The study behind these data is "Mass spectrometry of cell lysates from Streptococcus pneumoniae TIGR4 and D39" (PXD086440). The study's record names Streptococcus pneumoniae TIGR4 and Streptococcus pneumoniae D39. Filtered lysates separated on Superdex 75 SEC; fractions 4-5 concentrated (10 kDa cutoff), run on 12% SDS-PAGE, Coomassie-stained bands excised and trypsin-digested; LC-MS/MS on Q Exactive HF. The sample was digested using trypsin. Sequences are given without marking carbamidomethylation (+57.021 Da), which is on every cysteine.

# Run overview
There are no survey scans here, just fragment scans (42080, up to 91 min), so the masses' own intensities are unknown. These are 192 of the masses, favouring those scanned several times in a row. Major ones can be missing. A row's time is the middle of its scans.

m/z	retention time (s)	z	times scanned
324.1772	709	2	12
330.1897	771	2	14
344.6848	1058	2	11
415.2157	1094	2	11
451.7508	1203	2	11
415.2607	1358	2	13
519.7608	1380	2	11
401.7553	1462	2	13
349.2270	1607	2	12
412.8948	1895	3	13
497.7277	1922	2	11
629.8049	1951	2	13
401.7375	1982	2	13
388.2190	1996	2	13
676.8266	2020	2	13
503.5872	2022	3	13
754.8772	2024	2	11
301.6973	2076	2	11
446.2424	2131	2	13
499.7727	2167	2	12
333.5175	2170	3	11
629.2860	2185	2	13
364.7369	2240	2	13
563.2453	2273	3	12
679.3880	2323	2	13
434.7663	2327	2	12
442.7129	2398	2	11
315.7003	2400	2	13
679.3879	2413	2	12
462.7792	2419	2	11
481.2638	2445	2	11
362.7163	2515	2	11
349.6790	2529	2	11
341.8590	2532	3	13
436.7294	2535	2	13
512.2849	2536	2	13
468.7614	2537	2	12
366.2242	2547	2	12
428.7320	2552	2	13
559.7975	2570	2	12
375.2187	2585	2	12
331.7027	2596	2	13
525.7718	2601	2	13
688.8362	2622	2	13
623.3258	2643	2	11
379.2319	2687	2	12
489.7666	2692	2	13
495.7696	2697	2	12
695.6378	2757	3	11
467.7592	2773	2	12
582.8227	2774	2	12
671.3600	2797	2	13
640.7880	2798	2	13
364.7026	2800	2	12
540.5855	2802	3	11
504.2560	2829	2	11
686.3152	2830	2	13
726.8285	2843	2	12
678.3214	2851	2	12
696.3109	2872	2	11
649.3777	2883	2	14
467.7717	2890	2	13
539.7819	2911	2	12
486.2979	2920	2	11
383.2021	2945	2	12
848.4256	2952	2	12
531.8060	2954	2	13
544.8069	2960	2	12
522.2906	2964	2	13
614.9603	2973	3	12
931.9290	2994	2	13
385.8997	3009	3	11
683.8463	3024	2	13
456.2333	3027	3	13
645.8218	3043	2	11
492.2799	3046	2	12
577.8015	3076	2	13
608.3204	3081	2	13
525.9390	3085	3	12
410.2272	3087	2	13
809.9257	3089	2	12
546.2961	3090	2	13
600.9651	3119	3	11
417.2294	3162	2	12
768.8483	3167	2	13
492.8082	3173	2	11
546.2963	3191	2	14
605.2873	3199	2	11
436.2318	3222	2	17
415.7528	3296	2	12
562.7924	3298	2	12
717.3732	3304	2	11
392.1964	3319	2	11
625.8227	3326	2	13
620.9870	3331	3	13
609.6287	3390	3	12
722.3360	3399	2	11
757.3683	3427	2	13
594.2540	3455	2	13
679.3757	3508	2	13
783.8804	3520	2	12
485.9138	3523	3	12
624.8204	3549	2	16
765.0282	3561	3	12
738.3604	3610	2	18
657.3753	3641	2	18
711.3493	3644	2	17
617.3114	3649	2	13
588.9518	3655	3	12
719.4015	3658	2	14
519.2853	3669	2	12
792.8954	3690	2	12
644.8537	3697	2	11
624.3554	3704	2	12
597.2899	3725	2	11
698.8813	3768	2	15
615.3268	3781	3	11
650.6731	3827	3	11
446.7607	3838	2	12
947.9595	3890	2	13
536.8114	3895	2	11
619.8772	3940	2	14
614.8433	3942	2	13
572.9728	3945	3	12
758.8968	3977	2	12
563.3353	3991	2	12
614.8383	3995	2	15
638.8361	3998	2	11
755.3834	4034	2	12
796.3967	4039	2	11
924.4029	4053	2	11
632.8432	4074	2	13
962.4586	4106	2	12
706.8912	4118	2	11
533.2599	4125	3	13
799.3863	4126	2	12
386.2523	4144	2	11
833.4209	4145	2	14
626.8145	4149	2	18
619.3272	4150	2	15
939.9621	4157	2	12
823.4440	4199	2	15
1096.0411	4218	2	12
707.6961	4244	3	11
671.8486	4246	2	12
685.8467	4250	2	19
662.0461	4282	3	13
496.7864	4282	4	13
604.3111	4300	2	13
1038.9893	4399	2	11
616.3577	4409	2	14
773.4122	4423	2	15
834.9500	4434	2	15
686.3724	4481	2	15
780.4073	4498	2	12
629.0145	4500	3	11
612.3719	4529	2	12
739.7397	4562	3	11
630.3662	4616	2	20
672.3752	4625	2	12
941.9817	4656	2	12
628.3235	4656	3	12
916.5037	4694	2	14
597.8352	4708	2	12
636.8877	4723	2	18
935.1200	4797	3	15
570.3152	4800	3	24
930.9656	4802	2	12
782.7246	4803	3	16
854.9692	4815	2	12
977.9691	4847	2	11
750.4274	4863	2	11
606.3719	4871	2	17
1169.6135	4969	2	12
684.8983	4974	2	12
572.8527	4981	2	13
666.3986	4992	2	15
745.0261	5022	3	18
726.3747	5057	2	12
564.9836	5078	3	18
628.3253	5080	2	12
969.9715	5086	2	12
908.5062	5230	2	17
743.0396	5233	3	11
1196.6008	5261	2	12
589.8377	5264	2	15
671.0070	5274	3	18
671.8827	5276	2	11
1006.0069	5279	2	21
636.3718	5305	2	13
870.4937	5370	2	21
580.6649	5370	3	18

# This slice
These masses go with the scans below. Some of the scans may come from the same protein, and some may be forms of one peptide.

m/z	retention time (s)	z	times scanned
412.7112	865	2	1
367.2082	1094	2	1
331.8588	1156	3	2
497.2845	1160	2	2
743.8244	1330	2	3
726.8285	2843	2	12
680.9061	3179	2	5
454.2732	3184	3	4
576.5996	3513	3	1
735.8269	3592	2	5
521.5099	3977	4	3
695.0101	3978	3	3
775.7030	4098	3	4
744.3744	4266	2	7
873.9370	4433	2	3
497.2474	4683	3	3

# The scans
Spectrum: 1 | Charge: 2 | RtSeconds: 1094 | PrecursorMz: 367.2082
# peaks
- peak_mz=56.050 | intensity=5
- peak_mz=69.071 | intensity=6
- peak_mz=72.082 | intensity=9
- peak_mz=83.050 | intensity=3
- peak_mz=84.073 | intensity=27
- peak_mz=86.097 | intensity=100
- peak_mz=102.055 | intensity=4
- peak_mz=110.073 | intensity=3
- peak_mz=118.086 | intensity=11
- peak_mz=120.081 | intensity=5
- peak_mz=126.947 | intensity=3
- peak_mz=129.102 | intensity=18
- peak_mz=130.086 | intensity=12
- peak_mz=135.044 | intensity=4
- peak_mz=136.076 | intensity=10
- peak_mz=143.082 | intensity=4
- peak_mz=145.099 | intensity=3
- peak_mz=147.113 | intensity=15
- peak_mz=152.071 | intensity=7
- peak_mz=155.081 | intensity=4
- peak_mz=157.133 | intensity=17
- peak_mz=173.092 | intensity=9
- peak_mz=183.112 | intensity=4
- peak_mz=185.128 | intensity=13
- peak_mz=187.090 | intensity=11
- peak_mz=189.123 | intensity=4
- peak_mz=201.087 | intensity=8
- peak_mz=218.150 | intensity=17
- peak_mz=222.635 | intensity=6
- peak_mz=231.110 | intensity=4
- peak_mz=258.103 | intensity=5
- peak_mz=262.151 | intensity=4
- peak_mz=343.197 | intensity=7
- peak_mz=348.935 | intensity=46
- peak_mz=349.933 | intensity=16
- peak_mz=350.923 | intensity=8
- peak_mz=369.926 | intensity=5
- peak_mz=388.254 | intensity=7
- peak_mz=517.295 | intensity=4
Possible sequences: not identified

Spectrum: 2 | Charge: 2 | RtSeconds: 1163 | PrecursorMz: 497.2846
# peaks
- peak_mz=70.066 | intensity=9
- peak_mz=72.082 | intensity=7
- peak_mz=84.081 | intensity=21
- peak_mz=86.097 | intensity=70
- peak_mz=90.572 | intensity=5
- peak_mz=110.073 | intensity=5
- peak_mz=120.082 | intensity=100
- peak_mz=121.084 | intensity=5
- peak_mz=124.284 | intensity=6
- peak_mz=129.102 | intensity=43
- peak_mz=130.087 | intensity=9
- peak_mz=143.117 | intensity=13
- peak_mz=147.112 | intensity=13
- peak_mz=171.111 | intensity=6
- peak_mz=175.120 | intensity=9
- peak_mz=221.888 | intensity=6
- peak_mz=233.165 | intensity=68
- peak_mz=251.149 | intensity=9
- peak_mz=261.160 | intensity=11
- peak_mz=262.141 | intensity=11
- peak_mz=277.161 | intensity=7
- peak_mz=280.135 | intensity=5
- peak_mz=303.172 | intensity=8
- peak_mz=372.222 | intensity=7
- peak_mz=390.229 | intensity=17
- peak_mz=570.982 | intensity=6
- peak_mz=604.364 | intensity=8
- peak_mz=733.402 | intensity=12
Possible sequences: {"FLETIKDK": "very strong"}
Source protein: Amino acid ABC transporter, amino acid-binding protein/permease protein (SPD_1098, A0A0H2ZPN9)
Marked peaks: 120.082 (imm(F)), 86.097 (imm(L/I)), 233.165 (a2), 129.102 (y1-H2O), 84.081 (imm(K-NH3)), 390.229 (y3), 147.112 (y1), 733.402 (y6), 262.141 (y2), 261.160 (b2), 130.087 (y1-NH3), 604.364 (y5), 372.222 (y3-H2O), 121.084 (imm(F) 13C)

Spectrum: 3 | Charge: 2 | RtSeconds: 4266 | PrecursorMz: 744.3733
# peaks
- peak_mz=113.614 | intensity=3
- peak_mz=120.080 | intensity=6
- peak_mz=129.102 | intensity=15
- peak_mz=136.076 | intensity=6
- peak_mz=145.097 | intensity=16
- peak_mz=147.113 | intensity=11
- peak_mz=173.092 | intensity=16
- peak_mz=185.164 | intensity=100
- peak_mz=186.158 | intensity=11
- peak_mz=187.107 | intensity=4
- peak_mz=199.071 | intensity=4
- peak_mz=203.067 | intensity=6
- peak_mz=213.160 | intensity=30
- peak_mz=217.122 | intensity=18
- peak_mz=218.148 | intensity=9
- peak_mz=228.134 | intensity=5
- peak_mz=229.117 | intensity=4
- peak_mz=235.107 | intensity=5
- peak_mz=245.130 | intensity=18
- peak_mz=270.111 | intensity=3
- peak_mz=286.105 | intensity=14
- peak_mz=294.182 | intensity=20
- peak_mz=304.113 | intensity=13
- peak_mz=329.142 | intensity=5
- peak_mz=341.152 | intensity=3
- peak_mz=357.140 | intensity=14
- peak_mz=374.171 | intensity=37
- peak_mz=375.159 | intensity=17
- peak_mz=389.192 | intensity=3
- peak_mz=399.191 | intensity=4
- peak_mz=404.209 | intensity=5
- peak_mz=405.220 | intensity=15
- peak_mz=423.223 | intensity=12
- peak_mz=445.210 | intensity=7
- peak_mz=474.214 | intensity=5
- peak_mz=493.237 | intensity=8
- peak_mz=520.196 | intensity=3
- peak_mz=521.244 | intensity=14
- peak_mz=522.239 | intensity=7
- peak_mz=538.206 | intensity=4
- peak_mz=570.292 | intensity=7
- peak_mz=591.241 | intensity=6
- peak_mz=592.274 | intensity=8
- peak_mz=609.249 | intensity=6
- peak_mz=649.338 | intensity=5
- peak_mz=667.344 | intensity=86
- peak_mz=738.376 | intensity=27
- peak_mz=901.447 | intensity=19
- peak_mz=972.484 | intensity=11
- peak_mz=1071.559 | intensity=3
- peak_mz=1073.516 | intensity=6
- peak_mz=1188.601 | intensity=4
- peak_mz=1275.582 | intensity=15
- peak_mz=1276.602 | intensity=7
Possible sequences: {"IVSDTAYAPFEFK": "very strong"}
Source protein: Amino acid ABC transporter, amino acid-binding protein/permease protein (SPD_1098, A0A0H2ZPN9)
Marked peaks: 185.164 (a2), 667.344 (y5), 374.171 (int(PFE)), 213.160 (b2), 738.376 (y6), 294.182 (y2), 901.447 (y7), 245.130 (int(PF)), 173.092 (int(TA)), 145.097 (int(TA-CO)), 405.220 (y3-H2O), 129.102 (y1-H2O), 1275.582 (y11), 286.105 (int(SDT-H2O)), 304.113 (int(SDT)), 423.223 (y3), 147.113 (y1), 972.484 (y8), 445.210 (int(APFE)), 570.292 (y4), 136.076 (imm(Y)), 1073.516 (y9), 120.080 (imm(F)), 203.067 (int(SD)), 235.107 (int(AY)), 649.338 (y5-H2O), 187.107 (int(VS))

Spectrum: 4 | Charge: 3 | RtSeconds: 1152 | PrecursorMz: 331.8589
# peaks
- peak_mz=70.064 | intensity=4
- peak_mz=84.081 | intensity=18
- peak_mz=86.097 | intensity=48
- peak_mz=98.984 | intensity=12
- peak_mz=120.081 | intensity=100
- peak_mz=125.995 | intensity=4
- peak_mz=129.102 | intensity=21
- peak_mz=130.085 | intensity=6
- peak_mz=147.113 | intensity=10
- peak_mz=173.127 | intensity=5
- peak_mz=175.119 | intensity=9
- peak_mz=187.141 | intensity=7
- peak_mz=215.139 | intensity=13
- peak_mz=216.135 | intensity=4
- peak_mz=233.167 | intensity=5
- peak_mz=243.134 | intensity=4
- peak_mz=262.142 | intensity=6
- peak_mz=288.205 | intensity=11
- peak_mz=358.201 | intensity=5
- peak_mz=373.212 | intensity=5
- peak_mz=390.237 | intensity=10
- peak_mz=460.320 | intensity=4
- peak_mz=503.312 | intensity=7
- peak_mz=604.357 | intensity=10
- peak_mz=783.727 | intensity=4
Same neutral mass as scan 2, at another charge and at about the same time. The peaks in common include that scan's y1, y2, y3 and y5.
Possible sequences: {"FLETIKDK": "very strong"}
Source protein: Amino acid ABC transporter, amino acid-binding protein/permease protein (SPD_1098, A0A0H2ZPN9)
Marked peaks: 120.081 (imm(F)), 86.097 (imm(L/I)), 129.102 (y1-H2O), 84.081 (imm(K-NH3)), 215.139 (int(TI)), 147.113 (y1), 604.357 (y5), 390.237 (y3), 503.312 (y4), 130.085 (y1-NH3), 262.142 (y2), 373.212 (y3-NH3), 233.167 (a2), 358.201 (b6-NH3 2+), 243.134 (int(LE))

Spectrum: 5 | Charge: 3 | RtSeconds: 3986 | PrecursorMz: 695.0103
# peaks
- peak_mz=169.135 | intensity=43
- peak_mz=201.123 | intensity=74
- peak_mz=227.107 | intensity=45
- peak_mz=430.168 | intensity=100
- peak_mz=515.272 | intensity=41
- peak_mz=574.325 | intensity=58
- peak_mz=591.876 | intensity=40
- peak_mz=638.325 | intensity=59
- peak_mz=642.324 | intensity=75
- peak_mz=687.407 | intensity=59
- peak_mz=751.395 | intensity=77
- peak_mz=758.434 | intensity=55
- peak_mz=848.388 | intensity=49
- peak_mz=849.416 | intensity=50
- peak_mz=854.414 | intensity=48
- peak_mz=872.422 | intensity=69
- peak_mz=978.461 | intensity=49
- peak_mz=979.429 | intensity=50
Possible sequences: {"YEHLVTEFNQALSEM[Oxidation]KK": "strong"}
Source protein: Amino acid ABC transporter, amino acid-binding protein/permease protein (SPD_1098, A0A0H2ZPN9)
Marked peaks: 430.168 (b3), 751.395 (y6), 642.324 (b5), 201.123 (int(VT)), 872.422 (b7), 638.325 (y5), 687.407 (y6-CH4SO), 854.414 (b7-H2O)

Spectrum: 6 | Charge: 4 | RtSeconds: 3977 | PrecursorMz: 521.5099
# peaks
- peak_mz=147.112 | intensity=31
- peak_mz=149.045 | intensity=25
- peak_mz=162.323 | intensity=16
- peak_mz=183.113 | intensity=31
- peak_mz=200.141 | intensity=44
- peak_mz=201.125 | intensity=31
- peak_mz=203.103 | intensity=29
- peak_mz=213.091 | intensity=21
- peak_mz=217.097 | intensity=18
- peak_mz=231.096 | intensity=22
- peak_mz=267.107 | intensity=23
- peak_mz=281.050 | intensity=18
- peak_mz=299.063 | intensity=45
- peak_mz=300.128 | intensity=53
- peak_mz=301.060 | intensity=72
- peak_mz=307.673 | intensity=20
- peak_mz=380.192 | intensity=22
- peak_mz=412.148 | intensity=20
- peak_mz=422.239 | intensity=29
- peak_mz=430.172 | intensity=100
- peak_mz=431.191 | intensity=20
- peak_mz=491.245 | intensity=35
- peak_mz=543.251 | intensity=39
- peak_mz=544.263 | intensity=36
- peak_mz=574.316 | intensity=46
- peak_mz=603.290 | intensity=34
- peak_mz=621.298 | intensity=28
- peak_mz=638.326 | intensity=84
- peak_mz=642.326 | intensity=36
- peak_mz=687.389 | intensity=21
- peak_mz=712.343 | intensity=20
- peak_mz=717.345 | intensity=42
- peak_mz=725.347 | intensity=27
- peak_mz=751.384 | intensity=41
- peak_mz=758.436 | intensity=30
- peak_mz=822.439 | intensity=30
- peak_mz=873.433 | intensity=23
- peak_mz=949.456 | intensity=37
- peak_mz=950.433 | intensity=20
The same neutral mass as scan 5, at another charge and at about the same time. The peaks in common include that scan's b3, b5 and y5.
Possible sequences: {"YEHLVTEFNQALSEM[Oxidation]KK": "strong"}
Source protein: Amino acid ABC transporter, amino acid-binding protein/permease protein (SPD_1098, A0A0H2ZPN9)
Marked peaks: 430.172 (b3), 638.326 (y5), 574.316 (y5-CH4SO), 543.251 (b4), 642.326 (b5), 147.112 (y1), 758.436 (y7-CH4SO), 822.439 (y7), 422.239 (y3), 621.298 (y5-NH3), 725.347 (b6-H2O), 380.192 (int(EHL)), 712.343 (y12-H2O 2+)

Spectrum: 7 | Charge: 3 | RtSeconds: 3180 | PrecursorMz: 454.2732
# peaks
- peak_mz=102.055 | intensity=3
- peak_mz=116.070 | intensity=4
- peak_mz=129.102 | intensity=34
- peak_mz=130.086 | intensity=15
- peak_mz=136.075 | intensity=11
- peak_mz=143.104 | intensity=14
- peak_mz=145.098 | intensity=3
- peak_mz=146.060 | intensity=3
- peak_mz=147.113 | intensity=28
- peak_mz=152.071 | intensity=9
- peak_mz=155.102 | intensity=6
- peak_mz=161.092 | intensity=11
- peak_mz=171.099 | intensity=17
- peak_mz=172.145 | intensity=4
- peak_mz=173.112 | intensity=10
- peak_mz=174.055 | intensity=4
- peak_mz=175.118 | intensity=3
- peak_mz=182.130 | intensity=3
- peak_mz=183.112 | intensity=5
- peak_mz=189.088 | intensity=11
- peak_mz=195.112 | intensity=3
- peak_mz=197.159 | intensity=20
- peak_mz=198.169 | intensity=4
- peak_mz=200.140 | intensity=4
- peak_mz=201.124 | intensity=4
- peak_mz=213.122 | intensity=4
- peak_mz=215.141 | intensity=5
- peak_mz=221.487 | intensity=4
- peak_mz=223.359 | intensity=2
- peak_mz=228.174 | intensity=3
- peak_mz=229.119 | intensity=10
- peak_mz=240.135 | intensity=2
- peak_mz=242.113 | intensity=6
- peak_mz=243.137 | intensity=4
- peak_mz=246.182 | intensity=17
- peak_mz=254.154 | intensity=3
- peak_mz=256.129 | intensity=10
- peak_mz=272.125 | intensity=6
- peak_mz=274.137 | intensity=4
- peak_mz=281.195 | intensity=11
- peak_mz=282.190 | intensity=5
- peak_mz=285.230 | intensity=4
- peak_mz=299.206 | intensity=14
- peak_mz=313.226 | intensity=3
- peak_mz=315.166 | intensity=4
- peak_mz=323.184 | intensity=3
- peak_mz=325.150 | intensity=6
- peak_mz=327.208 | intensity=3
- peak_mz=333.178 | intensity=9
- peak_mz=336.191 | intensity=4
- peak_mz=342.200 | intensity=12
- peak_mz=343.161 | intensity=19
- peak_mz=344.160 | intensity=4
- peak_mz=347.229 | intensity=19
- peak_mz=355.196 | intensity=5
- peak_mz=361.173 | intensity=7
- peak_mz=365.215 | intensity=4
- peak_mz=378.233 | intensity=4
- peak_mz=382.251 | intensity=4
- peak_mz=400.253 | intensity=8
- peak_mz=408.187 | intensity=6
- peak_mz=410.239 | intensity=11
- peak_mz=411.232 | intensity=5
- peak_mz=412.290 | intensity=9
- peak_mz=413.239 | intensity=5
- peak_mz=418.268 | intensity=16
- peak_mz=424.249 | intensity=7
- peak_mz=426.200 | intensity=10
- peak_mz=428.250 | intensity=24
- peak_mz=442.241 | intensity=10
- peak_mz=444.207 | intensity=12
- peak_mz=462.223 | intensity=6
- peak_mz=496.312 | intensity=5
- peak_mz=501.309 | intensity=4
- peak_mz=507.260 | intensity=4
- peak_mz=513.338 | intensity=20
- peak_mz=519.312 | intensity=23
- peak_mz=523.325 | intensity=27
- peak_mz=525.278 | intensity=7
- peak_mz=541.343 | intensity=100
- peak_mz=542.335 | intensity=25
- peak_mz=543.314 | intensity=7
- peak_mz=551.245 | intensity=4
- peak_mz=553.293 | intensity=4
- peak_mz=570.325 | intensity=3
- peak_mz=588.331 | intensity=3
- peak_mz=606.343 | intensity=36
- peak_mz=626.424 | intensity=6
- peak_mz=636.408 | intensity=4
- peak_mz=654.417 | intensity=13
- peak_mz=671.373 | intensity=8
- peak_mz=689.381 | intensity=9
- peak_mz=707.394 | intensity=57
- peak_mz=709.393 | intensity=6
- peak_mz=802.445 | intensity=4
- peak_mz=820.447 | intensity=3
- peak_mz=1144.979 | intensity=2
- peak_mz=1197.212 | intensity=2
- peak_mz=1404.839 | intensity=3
Possible sequences: {"KAVELITSTATVK": "very strong"}
Source protein: Trigger factor (tig, Q04M73)
Marked peaks: 541.343 (b5), 707.394 (y7), 606.343 (y6), 129.102 (y1-H2O), 147.113 (y1), 523.325 (b5-H2O), 428.250 (b4), 519.312 (y5), 513.338 (a5), 347.229 (y3), 246.182 (y2), 418.268 (y4), 130.086 (y1-NH3), 299.206 (b3), 654.417 (b6), 342.200 (int(VEL)), 410.239 (b4-H2O), 189.088 (int(TS)), 281.195 (b3-H2O), 161.092 (int(TS-CO)), 229.119 (int(VE)), 256.129 (int(TAT-H2O)), 689.381 (y7-H2O), 400.253 (y4-H2O), 361.173 (int(TSTA)), 626.424 (a6), 413.239 (b8-NH3 2+), 215.141 (int(IT)), 183.112 (b2-NH3), 501.309 (y5-H2O), 201.124 (y4-NH3 2+), 274.137 (int(TAT)), 200.140 (b2), 378.233 (b7 2+), 172.145 (a2), 636.408 (b6-H2O), 588.331 (y6-H2O), 102.055 (imm(E)), 182.130 (b2-H2O)

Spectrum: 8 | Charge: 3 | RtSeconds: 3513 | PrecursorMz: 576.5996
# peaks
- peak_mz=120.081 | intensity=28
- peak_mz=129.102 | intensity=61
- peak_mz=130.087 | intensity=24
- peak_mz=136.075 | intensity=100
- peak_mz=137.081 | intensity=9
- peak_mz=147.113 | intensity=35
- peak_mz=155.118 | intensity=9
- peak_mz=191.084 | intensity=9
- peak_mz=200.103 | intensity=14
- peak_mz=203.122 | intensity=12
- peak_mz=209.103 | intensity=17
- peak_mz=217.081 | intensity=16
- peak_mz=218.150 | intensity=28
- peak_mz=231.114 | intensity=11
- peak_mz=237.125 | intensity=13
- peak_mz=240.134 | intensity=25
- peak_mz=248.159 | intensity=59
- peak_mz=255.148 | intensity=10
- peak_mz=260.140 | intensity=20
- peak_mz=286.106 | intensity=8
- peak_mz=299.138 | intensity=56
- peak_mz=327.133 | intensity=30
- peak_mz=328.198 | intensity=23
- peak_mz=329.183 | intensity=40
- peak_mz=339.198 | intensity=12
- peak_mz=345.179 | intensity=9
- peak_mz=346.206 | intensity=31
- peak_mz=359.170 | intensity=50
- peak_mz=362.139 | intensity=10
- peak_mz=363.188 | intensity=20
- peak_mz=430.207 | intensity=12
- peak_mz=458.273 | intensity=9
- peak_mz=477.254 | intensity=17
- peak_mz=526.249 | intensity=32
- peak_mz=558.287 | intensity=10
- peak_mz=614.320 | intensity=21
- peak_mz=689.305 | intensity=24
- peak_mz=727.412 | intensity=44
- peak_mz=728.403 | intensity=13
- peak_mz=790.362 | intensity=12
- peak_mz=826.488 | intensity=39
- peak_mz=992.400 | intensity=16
Possible sequences: {"EKVFTMSDTYYDTK": "strong"}
Source protein: Amino acid ABC transporter, amino acid-binding protein/permease protein (SPD_1098, A0A0H2ZPN9)
Marked peaks: 136.075 (imm(Y)), 129.102 (y1-H2O), 248.159 (y2), 147.113 (y1), 526.249 (y4), 120.081 (imm(F)), 240.134 (b2-H2O), 689.305 (y5), 130.087 (y1-NH3), 363.188 (y3), 790.362 (y6), 339.198 (b3-H2O), 345.179 (y3-H2O)

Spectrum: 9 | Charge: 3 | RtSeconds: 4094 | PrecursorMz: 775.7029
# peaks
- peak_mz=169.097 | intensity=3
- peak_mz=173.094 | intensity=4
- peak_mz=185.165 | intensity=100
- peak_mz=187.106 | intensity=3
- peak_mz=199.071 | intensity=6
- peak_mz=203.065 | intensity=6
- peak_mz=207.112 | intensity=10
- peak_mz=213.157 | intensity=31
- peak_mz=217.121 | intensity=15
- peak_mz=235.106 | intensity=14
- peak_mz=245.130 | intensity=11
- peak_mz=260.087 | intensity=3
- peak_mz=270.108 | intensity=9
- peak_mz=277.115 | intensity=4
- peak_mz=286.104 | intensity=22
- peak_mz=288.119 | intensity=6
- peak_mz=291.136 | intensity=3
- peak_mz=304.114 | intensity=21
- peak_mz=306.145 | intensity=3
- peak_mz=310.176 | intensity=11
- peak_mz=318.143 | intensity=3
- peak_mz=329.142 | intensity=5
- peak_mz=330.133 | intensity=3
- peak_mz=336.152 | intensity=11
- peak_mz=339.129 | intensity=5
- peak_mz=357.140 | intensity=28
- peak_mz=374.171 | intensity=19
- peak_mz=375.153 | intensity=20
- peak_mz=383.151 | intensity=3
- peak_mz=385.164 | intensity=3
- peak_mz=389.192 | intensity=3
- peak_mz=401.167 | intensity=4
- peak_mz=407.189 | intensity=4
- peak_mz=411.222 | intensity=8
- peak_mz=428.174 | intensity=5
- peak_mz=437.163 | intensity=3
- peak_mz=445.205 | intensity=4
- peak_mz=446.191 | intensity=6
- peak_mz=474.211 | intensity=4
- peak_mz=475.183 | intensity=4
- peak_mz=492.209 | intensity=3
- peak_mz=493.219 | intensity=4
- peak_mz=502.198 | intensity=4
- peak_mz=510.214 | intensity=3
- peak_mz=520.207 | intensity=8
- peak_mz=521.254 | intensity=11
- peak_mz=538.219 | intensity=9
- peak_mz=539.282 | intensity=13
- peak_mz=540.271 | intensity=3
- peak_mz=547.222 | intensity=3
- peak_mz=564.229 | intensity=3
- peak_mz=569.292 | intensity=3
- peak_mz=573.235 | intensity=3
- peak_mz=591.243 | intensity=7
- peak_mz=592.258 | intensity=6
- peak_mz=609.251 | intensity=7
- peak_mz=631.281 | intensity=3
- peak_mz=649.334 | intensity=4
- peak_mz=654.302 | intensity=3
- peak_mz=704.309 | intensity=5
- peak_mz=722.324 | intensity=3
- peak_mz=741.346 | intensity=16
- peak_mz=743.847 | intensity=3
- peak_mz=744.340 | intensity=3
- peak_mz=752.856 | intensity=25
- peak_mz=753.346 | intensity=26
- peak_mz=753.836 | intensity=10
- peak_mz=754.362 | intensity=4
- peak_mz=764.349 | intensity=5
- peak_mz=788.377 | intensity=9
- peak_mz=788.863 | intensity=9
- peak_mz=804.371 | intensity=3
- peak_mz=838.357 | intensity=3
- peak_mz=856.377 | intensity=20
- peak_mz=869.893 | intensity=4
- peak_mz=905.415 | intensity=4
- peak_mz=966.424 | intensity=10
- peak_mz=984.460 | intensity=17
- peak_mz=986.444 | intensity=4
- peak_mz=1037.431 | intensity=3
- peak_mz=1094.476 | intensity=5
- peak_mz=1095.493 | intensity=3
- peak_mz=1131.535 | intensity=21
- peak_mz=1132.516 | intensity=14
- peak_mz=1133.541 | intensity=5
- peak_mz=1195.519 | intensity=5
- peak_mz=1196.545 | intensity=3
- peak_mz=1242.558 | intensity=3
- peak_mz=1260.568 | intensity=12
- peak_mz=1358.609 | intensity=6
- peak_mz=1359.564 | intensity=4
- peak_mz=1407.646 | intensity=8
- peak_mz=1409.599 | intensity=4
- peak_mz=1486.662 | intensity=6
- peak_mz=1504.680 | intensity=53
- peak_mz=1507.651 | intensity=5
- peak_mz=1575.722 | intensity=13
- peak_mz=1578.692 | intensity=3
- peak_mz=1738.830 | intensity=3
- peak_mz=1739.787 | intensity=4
Relative to scan 3, this peptide measures about 837.35 Da heavier. Shared peaks include scan 3's b2. Moved by the same mass: that scan's y1 to 984.460 (y8 here), y2 to 1131.535 (y9 here), y3 to 1260.568 (y10 here), y4 to 1407.646 (y11 here), y5 to 1504.680 (y12 here).
Possible sequences: {"IVSDTAYAPFEFKDSDQTYK": "very strong"}
Source protein: Amino acid ABC transporter, amino acid-binding protein/permease protein (SPD_1098, A0A0H2ZPN9)
Marked peaks: 185.165 (a2), 1504.680 (y12), 213.157 (b2), 752.856 (y12 2+), 286.104 (int(SDT-H2O)), 304.114 (int(SDT)), 1131.535 (y9), 856.377 (y7), 375.153 (int(SDTA)), 374.171 (int(PFE)), 984.460 (y8), 741.346 (y6), 235.106 (int(AY)), 1575.722 (y13), 539.282 (y4), 1260.568 (y10), 336.152 (int(TAY)), 245.130 (int(PF)), 310.176 (y2), 207.112 (int(AY-CO)), 270.108 (int(DTA-H2O)), 788.377 (y13 2+), 1407.646 (y11), 411.222 (y3), 1486.662 (y12-H2O), 288.119 (int(DTA)), 203.065 (int(SD)), 445.205 (int(APFE)), 869.893 (y14 2+), 905.415 (y15 2+), 649.334 (int(PFEFK)), 277.115 (int(FE)), 407.189 (int(TAYA)), 187.106 (int(VS)), 169.097 (int(AP)), 318.143 (int(TAY-H2O)), 744.340 (y12-NH3 2+), 1738.830 (y14), 743.847 (y12-H2O 2+), 1242.558 (y10-H2O), 838.357 (y7-H2O), 654.302 (y5), 569.292 (b6-H2O), 306.145 (int(AYA))

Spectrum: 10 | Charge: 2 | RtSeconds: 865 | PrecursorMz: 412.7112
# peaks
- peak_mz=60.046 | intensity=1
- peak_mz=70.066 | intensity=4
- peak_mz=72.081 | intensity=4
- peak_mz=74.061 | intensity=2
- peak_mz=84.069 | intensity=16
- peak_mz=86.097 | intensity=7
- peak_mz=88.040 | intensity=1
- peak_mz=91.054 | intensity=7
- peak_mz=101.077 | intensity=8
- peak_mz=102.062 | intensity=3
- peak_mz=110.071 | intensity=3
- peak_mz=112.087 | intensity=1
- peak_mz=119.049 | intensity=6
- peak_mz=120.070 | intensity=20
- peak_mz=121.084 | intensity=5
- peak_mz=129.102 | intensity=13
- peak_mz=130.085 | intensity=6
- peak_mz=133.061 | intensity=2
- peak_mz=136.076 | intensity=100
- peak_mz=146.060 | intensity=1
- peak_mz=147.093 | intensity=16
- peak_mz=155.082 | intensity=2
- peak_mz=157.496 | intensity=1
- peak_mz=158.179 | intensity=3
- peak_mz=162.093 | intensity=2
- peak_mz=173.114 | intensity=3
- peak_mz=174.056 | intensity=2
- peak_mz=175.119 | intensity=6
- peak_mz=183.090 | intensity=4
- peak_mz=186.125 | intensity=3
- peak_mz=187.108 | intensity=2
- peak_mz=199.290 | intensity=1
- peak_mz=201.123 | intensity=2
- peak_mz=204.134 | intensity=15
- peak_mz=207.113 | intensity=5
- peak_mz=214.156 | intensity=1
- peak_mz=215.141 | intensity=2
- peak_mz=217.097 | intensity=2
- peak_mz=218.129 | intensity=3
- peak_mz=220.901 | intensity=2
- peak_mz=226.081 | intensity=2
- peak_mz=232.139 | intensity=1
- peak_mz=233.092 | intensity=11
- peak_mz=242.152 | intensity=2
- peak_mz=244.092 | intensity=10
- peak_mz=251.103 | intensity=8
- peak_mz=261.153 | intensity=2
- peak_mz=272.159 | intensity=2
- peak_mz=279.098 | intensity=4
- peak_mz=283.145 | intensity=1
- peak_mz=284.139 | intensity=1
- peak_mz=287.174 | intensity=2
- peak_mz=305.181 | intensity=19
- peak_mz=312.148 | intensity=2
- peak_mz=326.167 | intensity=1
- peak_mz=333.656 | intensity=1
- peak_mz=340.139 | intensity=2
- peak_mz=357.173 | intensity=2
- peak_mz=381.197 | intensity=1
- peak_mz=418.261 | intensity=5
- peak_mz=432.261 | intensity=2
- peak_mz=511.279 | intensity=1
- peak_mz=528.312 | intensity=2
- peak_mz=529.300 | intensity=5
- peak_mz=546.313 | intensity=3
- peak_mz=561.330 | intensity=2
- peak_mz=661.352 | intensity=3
Possible sequences: {"YDQLTGK": "very strong"}
Source protein: Amino acid ABC transporter, amino acid-binding protein/permease protein (SPD_1098, A0A0H2ZPN9)
Marked peaks: 136.076 (imm(Y)), 305.181 (y3), 204.134 (y2), 129.102 (y1-H2O), 244.092 (int(DQ)), 251.103 (a2), 86.097 (imm(L/I)), 130.085 (y1-NH3), 529.300 (y5-NH3), 279.098 (b2), 186.125 (y2-H2O), 661.352 (y6), 528.312 (y5-H2O), 74.061 (imm(T)), 242.152 (int(QL)), 287.174 (y3-H2O), 187.108 (y2-NH3), 272.159 (int(LTG)), 201.123 (y4-NH3 2+), 215.141 (int(LT)), 214.156 (int(QL-CO)), 88.040 (imm(D))

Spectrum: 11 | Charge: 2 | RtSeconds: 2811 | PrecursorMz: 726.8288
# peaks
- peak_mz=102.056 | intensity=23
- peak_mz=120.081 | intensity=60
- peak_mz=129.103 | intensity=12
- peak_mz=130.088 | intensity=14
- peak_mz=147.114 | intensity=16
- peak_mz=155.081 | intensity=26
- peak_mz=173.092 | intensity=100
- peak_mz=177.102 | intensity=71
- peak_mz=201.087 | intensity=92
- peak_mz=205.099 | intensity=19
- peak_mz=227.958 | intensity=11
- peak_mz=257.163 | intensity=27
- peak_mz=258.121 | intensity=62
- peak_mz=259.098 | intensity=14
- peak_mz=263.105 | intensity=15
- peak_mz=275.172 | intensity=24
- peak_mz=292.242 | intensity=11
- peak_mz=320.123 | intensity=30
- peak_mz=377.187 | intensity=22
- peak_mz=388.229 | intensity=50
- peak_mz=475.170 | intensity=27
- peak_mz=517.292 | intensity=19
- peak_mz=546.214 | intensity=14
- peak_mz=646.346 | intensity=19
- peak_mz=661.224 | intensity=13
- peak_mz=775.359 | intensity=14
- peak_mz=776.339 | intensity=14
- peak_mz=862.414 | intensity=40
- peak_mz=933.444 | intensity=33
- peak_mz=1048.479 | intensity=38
Possible sequences: {"AEGFDASEEEIQK": "very strong"}
Source protein: Trigger factor (tig, Q04M73)
Marked peaks: 173.092 (a2), 201.087 (b2), 177.102 (int(GF-CO)), 120.081 (imm(F)), 862.414 (y7), 1048.479 (y9), 933.444 (y8), 320.123 (int(GFD)), 475.170 (int(SEEE)), 257.163 (y2-H2O), 275.172 (y2), 102.056 (imm(E)), 646.346 (y5), 517.292 (y4), 205.099 (int(GF)), 147.114 (y1), 130.088 (y1-NH3), 129.103 (y1-H2O)

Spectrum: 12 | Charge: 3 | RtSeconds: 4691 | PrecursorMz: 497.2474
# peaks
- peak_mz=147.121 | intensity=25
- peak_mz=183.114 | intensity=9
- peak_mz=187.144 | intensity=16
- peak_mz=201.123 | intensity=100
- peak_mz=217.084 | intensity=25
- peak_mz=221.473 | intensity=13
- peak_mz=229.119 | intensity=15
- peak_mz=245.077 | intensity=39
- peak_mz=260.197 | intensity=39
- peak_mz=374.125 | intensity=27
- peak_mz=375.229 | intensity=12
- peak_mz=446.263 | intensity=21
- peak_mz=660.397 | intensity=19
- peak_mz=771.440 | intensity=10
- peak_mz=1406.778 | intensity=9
Possible sequences: {"DIDEEVETLADLK": "strong"}
Source protein: Trigger factor (tig, Q04M73)
Marked peaks: 201.123 (a2), 260.197 (y2), 245.077 (int(DE)), 217.084 (int(DE-CO)), 446.263 (y4), 660.397 (y6), 229.119 (b2), 375.229 (y3)

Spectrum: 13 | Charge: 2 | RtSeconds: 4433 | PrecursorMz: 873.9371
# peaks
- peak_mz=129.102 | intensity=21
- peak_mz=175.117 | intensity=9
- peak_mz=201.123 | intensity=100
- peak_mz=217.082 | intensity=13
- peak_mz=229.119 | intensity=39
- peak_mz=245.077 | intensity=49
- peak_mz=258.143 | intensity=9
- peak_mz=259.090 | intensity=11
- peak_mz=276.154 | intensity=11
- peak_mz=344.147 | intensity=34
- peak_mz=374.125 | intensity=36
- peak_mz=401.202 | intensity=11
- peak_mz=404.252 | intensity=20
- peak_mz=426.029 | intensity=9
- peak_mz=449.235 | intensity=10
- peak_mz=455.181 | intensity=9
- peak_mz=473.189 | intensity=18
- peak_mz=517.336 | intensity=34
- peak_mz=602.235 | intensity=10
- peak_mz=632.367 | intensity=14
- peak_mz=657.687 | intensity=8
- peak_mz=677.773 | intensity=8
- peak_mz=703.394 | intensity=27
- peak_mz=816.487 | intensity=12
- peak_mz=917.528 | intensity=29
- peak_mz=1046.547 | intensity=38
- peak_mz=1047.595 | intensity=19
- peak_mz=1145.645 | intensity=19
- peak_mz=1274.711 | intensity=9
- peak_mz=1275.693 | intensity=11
Relative to scan 12, the neutral mass is about 257.14 Da heavier. The peaks in common include scan 12's b2. Moved by the same mass: that scan's y2 to 517.336 (y4 here), y3 to 632.367 (y5 here), y4 to 703.394 (y6 here), y6 to 917.528 (y8 here).
Possible sequences: {"DIDEEVETLADLKEK": "very strong"}
Source protein: Trigger factor (tig, Q04M73)
Marked peaks: 201.123 (a2), 245.077 (int(DE)), 229.119 (b2), 517.336 (y4), 344.147 (b3), 917.528 (y8), 703.394 (y6), 129.102 (y1-H2O), 404.252 (y3), 1145.645 (y10), 473.189 (b4), 632.367 (y5), 217.082 (int(DE-CO)), 816.487 (y7), 401.202 (int(TLAD)), 276.154 (y2), 602.235 (b5), 258.143 (y2-H2O), 455.181 (b4-H2O)

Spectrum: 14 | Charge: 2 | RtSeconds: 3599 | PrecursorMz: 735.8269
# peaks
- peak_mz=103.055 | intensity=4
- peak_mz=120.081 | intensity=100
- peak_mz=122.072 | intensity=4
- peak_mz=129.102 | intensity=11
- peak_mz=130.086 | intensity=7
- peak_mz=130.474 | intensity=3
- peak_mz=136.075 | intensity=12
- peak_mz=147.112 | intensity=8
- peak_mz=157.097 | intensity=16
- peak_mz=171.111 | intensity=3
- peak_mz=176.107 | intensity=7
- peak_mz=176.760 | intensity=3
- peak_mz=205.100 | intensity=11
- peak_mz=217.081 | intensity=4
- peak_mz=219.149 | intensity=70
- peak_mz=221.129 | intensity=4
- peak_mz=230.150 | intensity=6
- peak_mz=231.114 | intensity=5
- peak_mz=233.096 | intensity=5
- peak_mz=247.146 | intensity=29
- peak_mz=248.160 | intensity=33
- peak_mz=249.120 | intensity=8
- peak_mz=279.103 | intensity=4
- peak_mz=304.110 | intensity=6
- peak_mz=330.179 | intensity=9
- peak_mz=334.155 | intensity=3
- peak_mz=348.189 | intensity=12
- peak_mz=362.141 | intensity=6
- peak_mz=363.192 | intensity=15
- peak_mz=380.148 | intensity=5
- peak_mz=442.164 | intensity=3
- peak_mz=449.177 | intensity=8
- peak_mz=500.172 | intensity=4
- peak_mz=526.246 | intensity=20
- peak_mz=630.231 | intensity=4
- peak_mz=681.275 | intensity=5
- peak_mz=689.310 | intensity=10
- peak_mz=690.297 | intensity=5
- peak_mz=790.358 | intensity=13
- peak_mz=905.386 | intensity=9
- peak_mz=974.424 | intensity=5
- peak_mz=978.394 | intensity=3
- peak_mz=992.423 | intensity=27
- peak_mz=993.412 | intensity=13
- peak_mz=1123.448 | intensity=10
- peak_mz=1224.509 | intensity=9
Against scan 8, this peptide measures about 257.14 Da lighter. The peaks in common include scan 8's y1, y2, y3, y4, y5 and y6.
Possible sequences: {"VFTMSDTYYDTK": "very strong"}
Source protein: Amino acid ABC transporter, amino acid-binding protein/permease protein (SPD_1098, A0A0H2ZPN9)
Marked peaks: 120.081 (imm(F)), 219.149 (a2), 248.160 (y2), 247.146 (b2), 992.423 (y8), 526.246 (y4), 363.192 (y3), 790.358 (y6), 136.075 (imm(Y)), 348.189 (b3), 129.102 (y1-H2O), 205.100 (int(TM-CO)), 689.310 (y5), 1123.448 (y9), 330.179 (b3-H2O), 905.386 (y7), 1224.509 (y10), 147.112 (y1), 130.086 (y1-NH3), 230.150 (y2-H2O), 304.110 (int(SDT)), 974.424 (y8-H2O), 233.096 (int(TM)), 217.081 (int(DT))

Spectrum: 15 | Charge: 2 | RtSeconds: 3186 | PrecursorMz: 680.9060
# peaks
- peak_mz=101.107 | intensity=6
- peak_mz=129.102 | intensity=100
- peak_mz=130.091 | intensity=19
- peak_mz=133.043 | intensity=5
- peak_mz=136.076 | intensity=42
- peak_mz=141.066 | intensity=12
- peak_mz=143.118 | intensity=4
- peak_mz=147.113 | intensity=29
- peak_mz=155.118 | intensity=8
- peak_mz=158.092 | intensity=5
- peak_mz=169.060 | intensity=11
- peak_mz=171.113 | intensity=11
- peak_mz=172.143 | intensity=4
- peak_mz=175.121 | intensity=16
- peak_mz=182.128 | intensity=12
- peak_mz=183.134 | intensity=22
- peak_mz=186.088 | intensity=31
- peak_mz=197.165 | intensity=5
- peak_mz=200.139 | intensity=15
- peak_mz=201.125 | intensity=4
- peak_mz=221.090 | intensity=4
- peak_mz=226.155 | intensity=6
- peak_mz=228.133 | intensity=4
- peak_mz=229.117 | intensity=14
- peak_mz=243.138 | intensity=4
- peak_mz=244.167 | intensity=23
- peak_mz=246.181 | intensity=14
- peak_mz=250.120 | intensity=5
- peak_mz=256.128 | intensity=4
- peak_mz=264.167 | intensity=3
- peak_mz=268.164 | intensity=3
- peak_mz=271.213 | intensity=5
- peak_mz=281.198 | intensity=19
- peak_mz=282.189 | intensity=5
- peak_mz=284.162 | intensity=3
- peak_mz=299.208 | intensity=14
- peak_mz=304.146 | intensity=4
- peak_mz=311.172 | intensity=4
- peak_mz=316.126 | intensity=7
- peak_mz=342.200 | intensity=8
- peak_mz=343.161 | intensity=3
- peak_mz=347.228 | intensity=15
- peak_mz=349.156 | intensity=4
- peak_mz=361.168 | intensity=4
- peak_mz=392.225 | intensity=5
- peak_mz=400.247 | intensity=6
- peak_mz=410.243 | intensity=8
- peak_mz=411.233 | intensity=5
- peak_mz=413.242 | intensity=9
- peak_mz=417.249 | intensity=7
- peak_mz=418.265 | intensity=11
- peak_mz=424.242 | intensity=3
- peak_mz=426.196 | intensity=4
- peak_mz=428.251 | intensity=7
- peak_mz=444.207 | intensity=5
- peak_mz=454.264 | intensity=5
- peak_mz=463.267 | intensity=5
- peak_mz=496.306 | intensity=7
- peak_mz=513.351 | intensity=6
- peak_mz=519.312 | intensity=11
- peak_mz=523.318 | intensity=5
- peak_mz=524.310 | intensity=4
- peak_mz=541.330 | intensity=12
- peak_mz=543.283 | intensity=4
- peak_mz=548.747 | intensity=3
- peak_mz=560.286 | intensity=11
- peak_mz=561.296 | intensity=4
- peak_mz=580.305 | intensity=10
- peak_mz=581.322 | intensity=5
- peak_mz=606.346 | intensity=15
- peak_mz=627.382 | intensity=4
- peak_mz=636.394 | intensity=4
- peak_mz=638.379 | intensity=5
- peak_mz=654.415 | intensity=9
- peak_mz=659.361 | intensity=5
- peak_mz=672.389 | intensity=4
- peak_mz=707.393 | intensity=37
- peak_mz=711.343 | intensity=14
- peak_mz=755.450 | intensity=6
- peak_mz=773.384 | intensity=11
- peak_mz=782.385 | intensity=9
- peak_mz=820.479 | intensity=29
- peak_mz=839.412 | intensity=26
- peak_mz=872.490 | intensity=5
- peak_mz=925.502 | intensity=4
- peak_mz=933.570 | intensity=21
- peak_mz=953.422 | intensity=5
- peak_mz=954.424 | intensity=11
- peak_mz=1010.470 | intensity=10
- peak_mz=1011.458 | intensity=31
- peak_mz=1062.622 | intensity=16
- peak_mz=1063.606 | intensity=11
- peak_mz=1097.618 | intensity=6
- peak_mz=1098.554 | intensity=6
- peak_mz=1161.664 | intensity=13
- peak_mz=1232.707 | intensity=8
Same neutral mass as scan 7, in a different charge state and at about the same time. The peaks in common include that scan's b6, y1, y2, y3, y4, y5, y6 and y7.
Possible sequences: {"KAVELITSTATVK": "very strong"}
Source protein: Trigger factor (tig, Q04M73)
Marked peaks: 129.102 (y1-H2O), 707.393 (y7), 147.113 (y1), 820.479 (y8), 933.570 (y9), 281.198 (b3-H2O), 606.346 (y6), 347.228 (y3), 200.139 (b2), 246.181 (y2), 299.208 (b3), 1161.664 (y11), 182.128 (b2-H2O), 541.330 (b5), 418.265 (y4), 519.312 (y5), 413.242 (b8-NH3 2+), 654.415 (b6), 410.243 (b4-H2O), 1232.707 (y12), 342.200 (int(VEL)), 428.251 (b4), 1097.618 (b11-H2O), 101.107 (a1), 523.318 (b5-H2O), 463.267 (b9-H2O 2+), 271.213 (a3), 172.143 (a2), 672.389 (p-NH3 2+), 524.310 (b5-NH3)
Probably co-isolated: ANYGNGAMYIER (2+, m/z 679.81): 175.121 (y1), 186.088 (b2), 580.305 (y4), 711.343 (y5), 782.385 (y6), 839.412 (y7), 1010.470 (y9)

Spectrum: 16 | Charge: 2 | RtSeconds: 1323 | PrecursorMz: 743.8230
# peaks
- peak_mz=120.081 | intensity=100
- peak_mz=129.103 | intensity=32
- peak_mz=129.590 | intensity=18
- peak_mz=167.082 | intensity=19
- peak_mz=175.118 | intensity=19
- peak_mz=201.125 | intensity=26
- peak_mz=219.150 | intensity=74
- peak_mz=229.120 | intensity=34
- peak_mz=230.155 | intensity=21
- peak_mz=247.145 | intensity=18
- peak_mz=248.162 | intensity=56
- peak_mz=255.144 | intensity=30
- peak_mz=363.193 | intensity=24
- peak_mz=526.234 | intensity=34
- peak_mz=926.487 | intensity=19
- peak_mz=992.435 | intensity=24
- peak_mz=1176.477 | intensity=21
Against scan 14, the neutral mass is about 15.99 Da heavier. The peaks in common include that scan's b2, y2, y3 and y8.
Possible sequences: {"VFTM[Oxidation]SDTYYDTK": "strong"}
Source protein: Amino acid ABC transporter, amino acid-binding protein/permease protein (SPD_1098, A0A0H2ZPN9)
Marked peaks: 120.081 (imm(F)), 219.150 (a2), 248.162 (y2), 129.103 (y1-H2O), 992.435 (y8), 363.193 (y3), 247.145 (b2)

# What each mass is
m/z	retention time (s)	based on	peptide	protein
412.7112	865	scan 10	YDQLTGK	Amino acid ABC transporter, amino acid-binding protein/permease protein (A0A0H2ZPN9)
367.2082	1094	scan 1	no label	-
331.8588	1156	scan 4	FLETIKDK	Amino acid ABC transporter, amino acid-binding protein/permease protein (A0A0H2ZPN9)
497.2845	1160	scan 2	FLETIKDK	Amino acid ABC transporter, amino acid-binding protein/permease protein (A0A0H2ZPN9)
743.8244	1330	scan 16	VFTM[Oxidation]SDTYYDTK	Amino acid ABC transporter, amino acid-binding protein/permease protein (A0A0H2ZPN9)
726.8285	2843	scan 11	AEGFDASEEEIQK	tig
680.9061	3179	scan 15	KAVELITSTATVK	tig
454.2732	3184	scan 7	KAVELITSTATVK	tig
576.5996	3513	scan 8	EKVFTMSDTYYDTK	Amino acid ABC transporter, amino acid-binding protein/permease protein (A0A0H2ZPN9)
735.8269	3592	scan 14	VFTMSDTYYDTK	Amino acid ABC transporter, amino acid-binding protein/permease protein (A0A0H2ZPN9)
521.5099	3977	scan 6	YEHLVTEFNQALSEM[Oxidation]KK	Amino acid ABC transporter, amino acid-binding protein/permease protein (A0A0H2ZPN9)
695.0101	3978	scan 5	YEHLVTEFNQALSEM[Oxidation]KK	Amino acid ABC transporter, amino acid-binding protein/permease protein (A0A0H2ZPN9)
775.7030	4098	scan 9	IVSDTAYAPFEFKDSDQTYK	Amino acid ABC transporter, amino acid-binding protein/permease protein (A0A0H2ZPN9)
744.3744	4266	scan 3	IVSDTAYAPFEFK	Amino acid ABC transporter, amino acid-binding protein/permease protein (A0A0H2ZPN9)
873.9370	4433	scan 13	DIDEEVETLADLKEK	tig
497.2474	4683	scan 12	DIDEEVETLADLK	tig

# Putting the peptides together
- Scans 2, 3, 4, 5, 6, 8, 9, 10, 14 and 16: 7 peptides of Amino acid ABC transporter, amino acid-binding protein/permease protein (SPD_1098, A0A0H2ZPN9). These scans cover residues 28-47, 98-111, 125-131, 144-151 and 216-232 of its 721 residues.
- Scans 7, 11, 12, 13 and 15: 4 peptides of Trigger factor (tig, Q04M73). These scans cover residues 257-271, 370-382 and 415-427 of its 427 residues.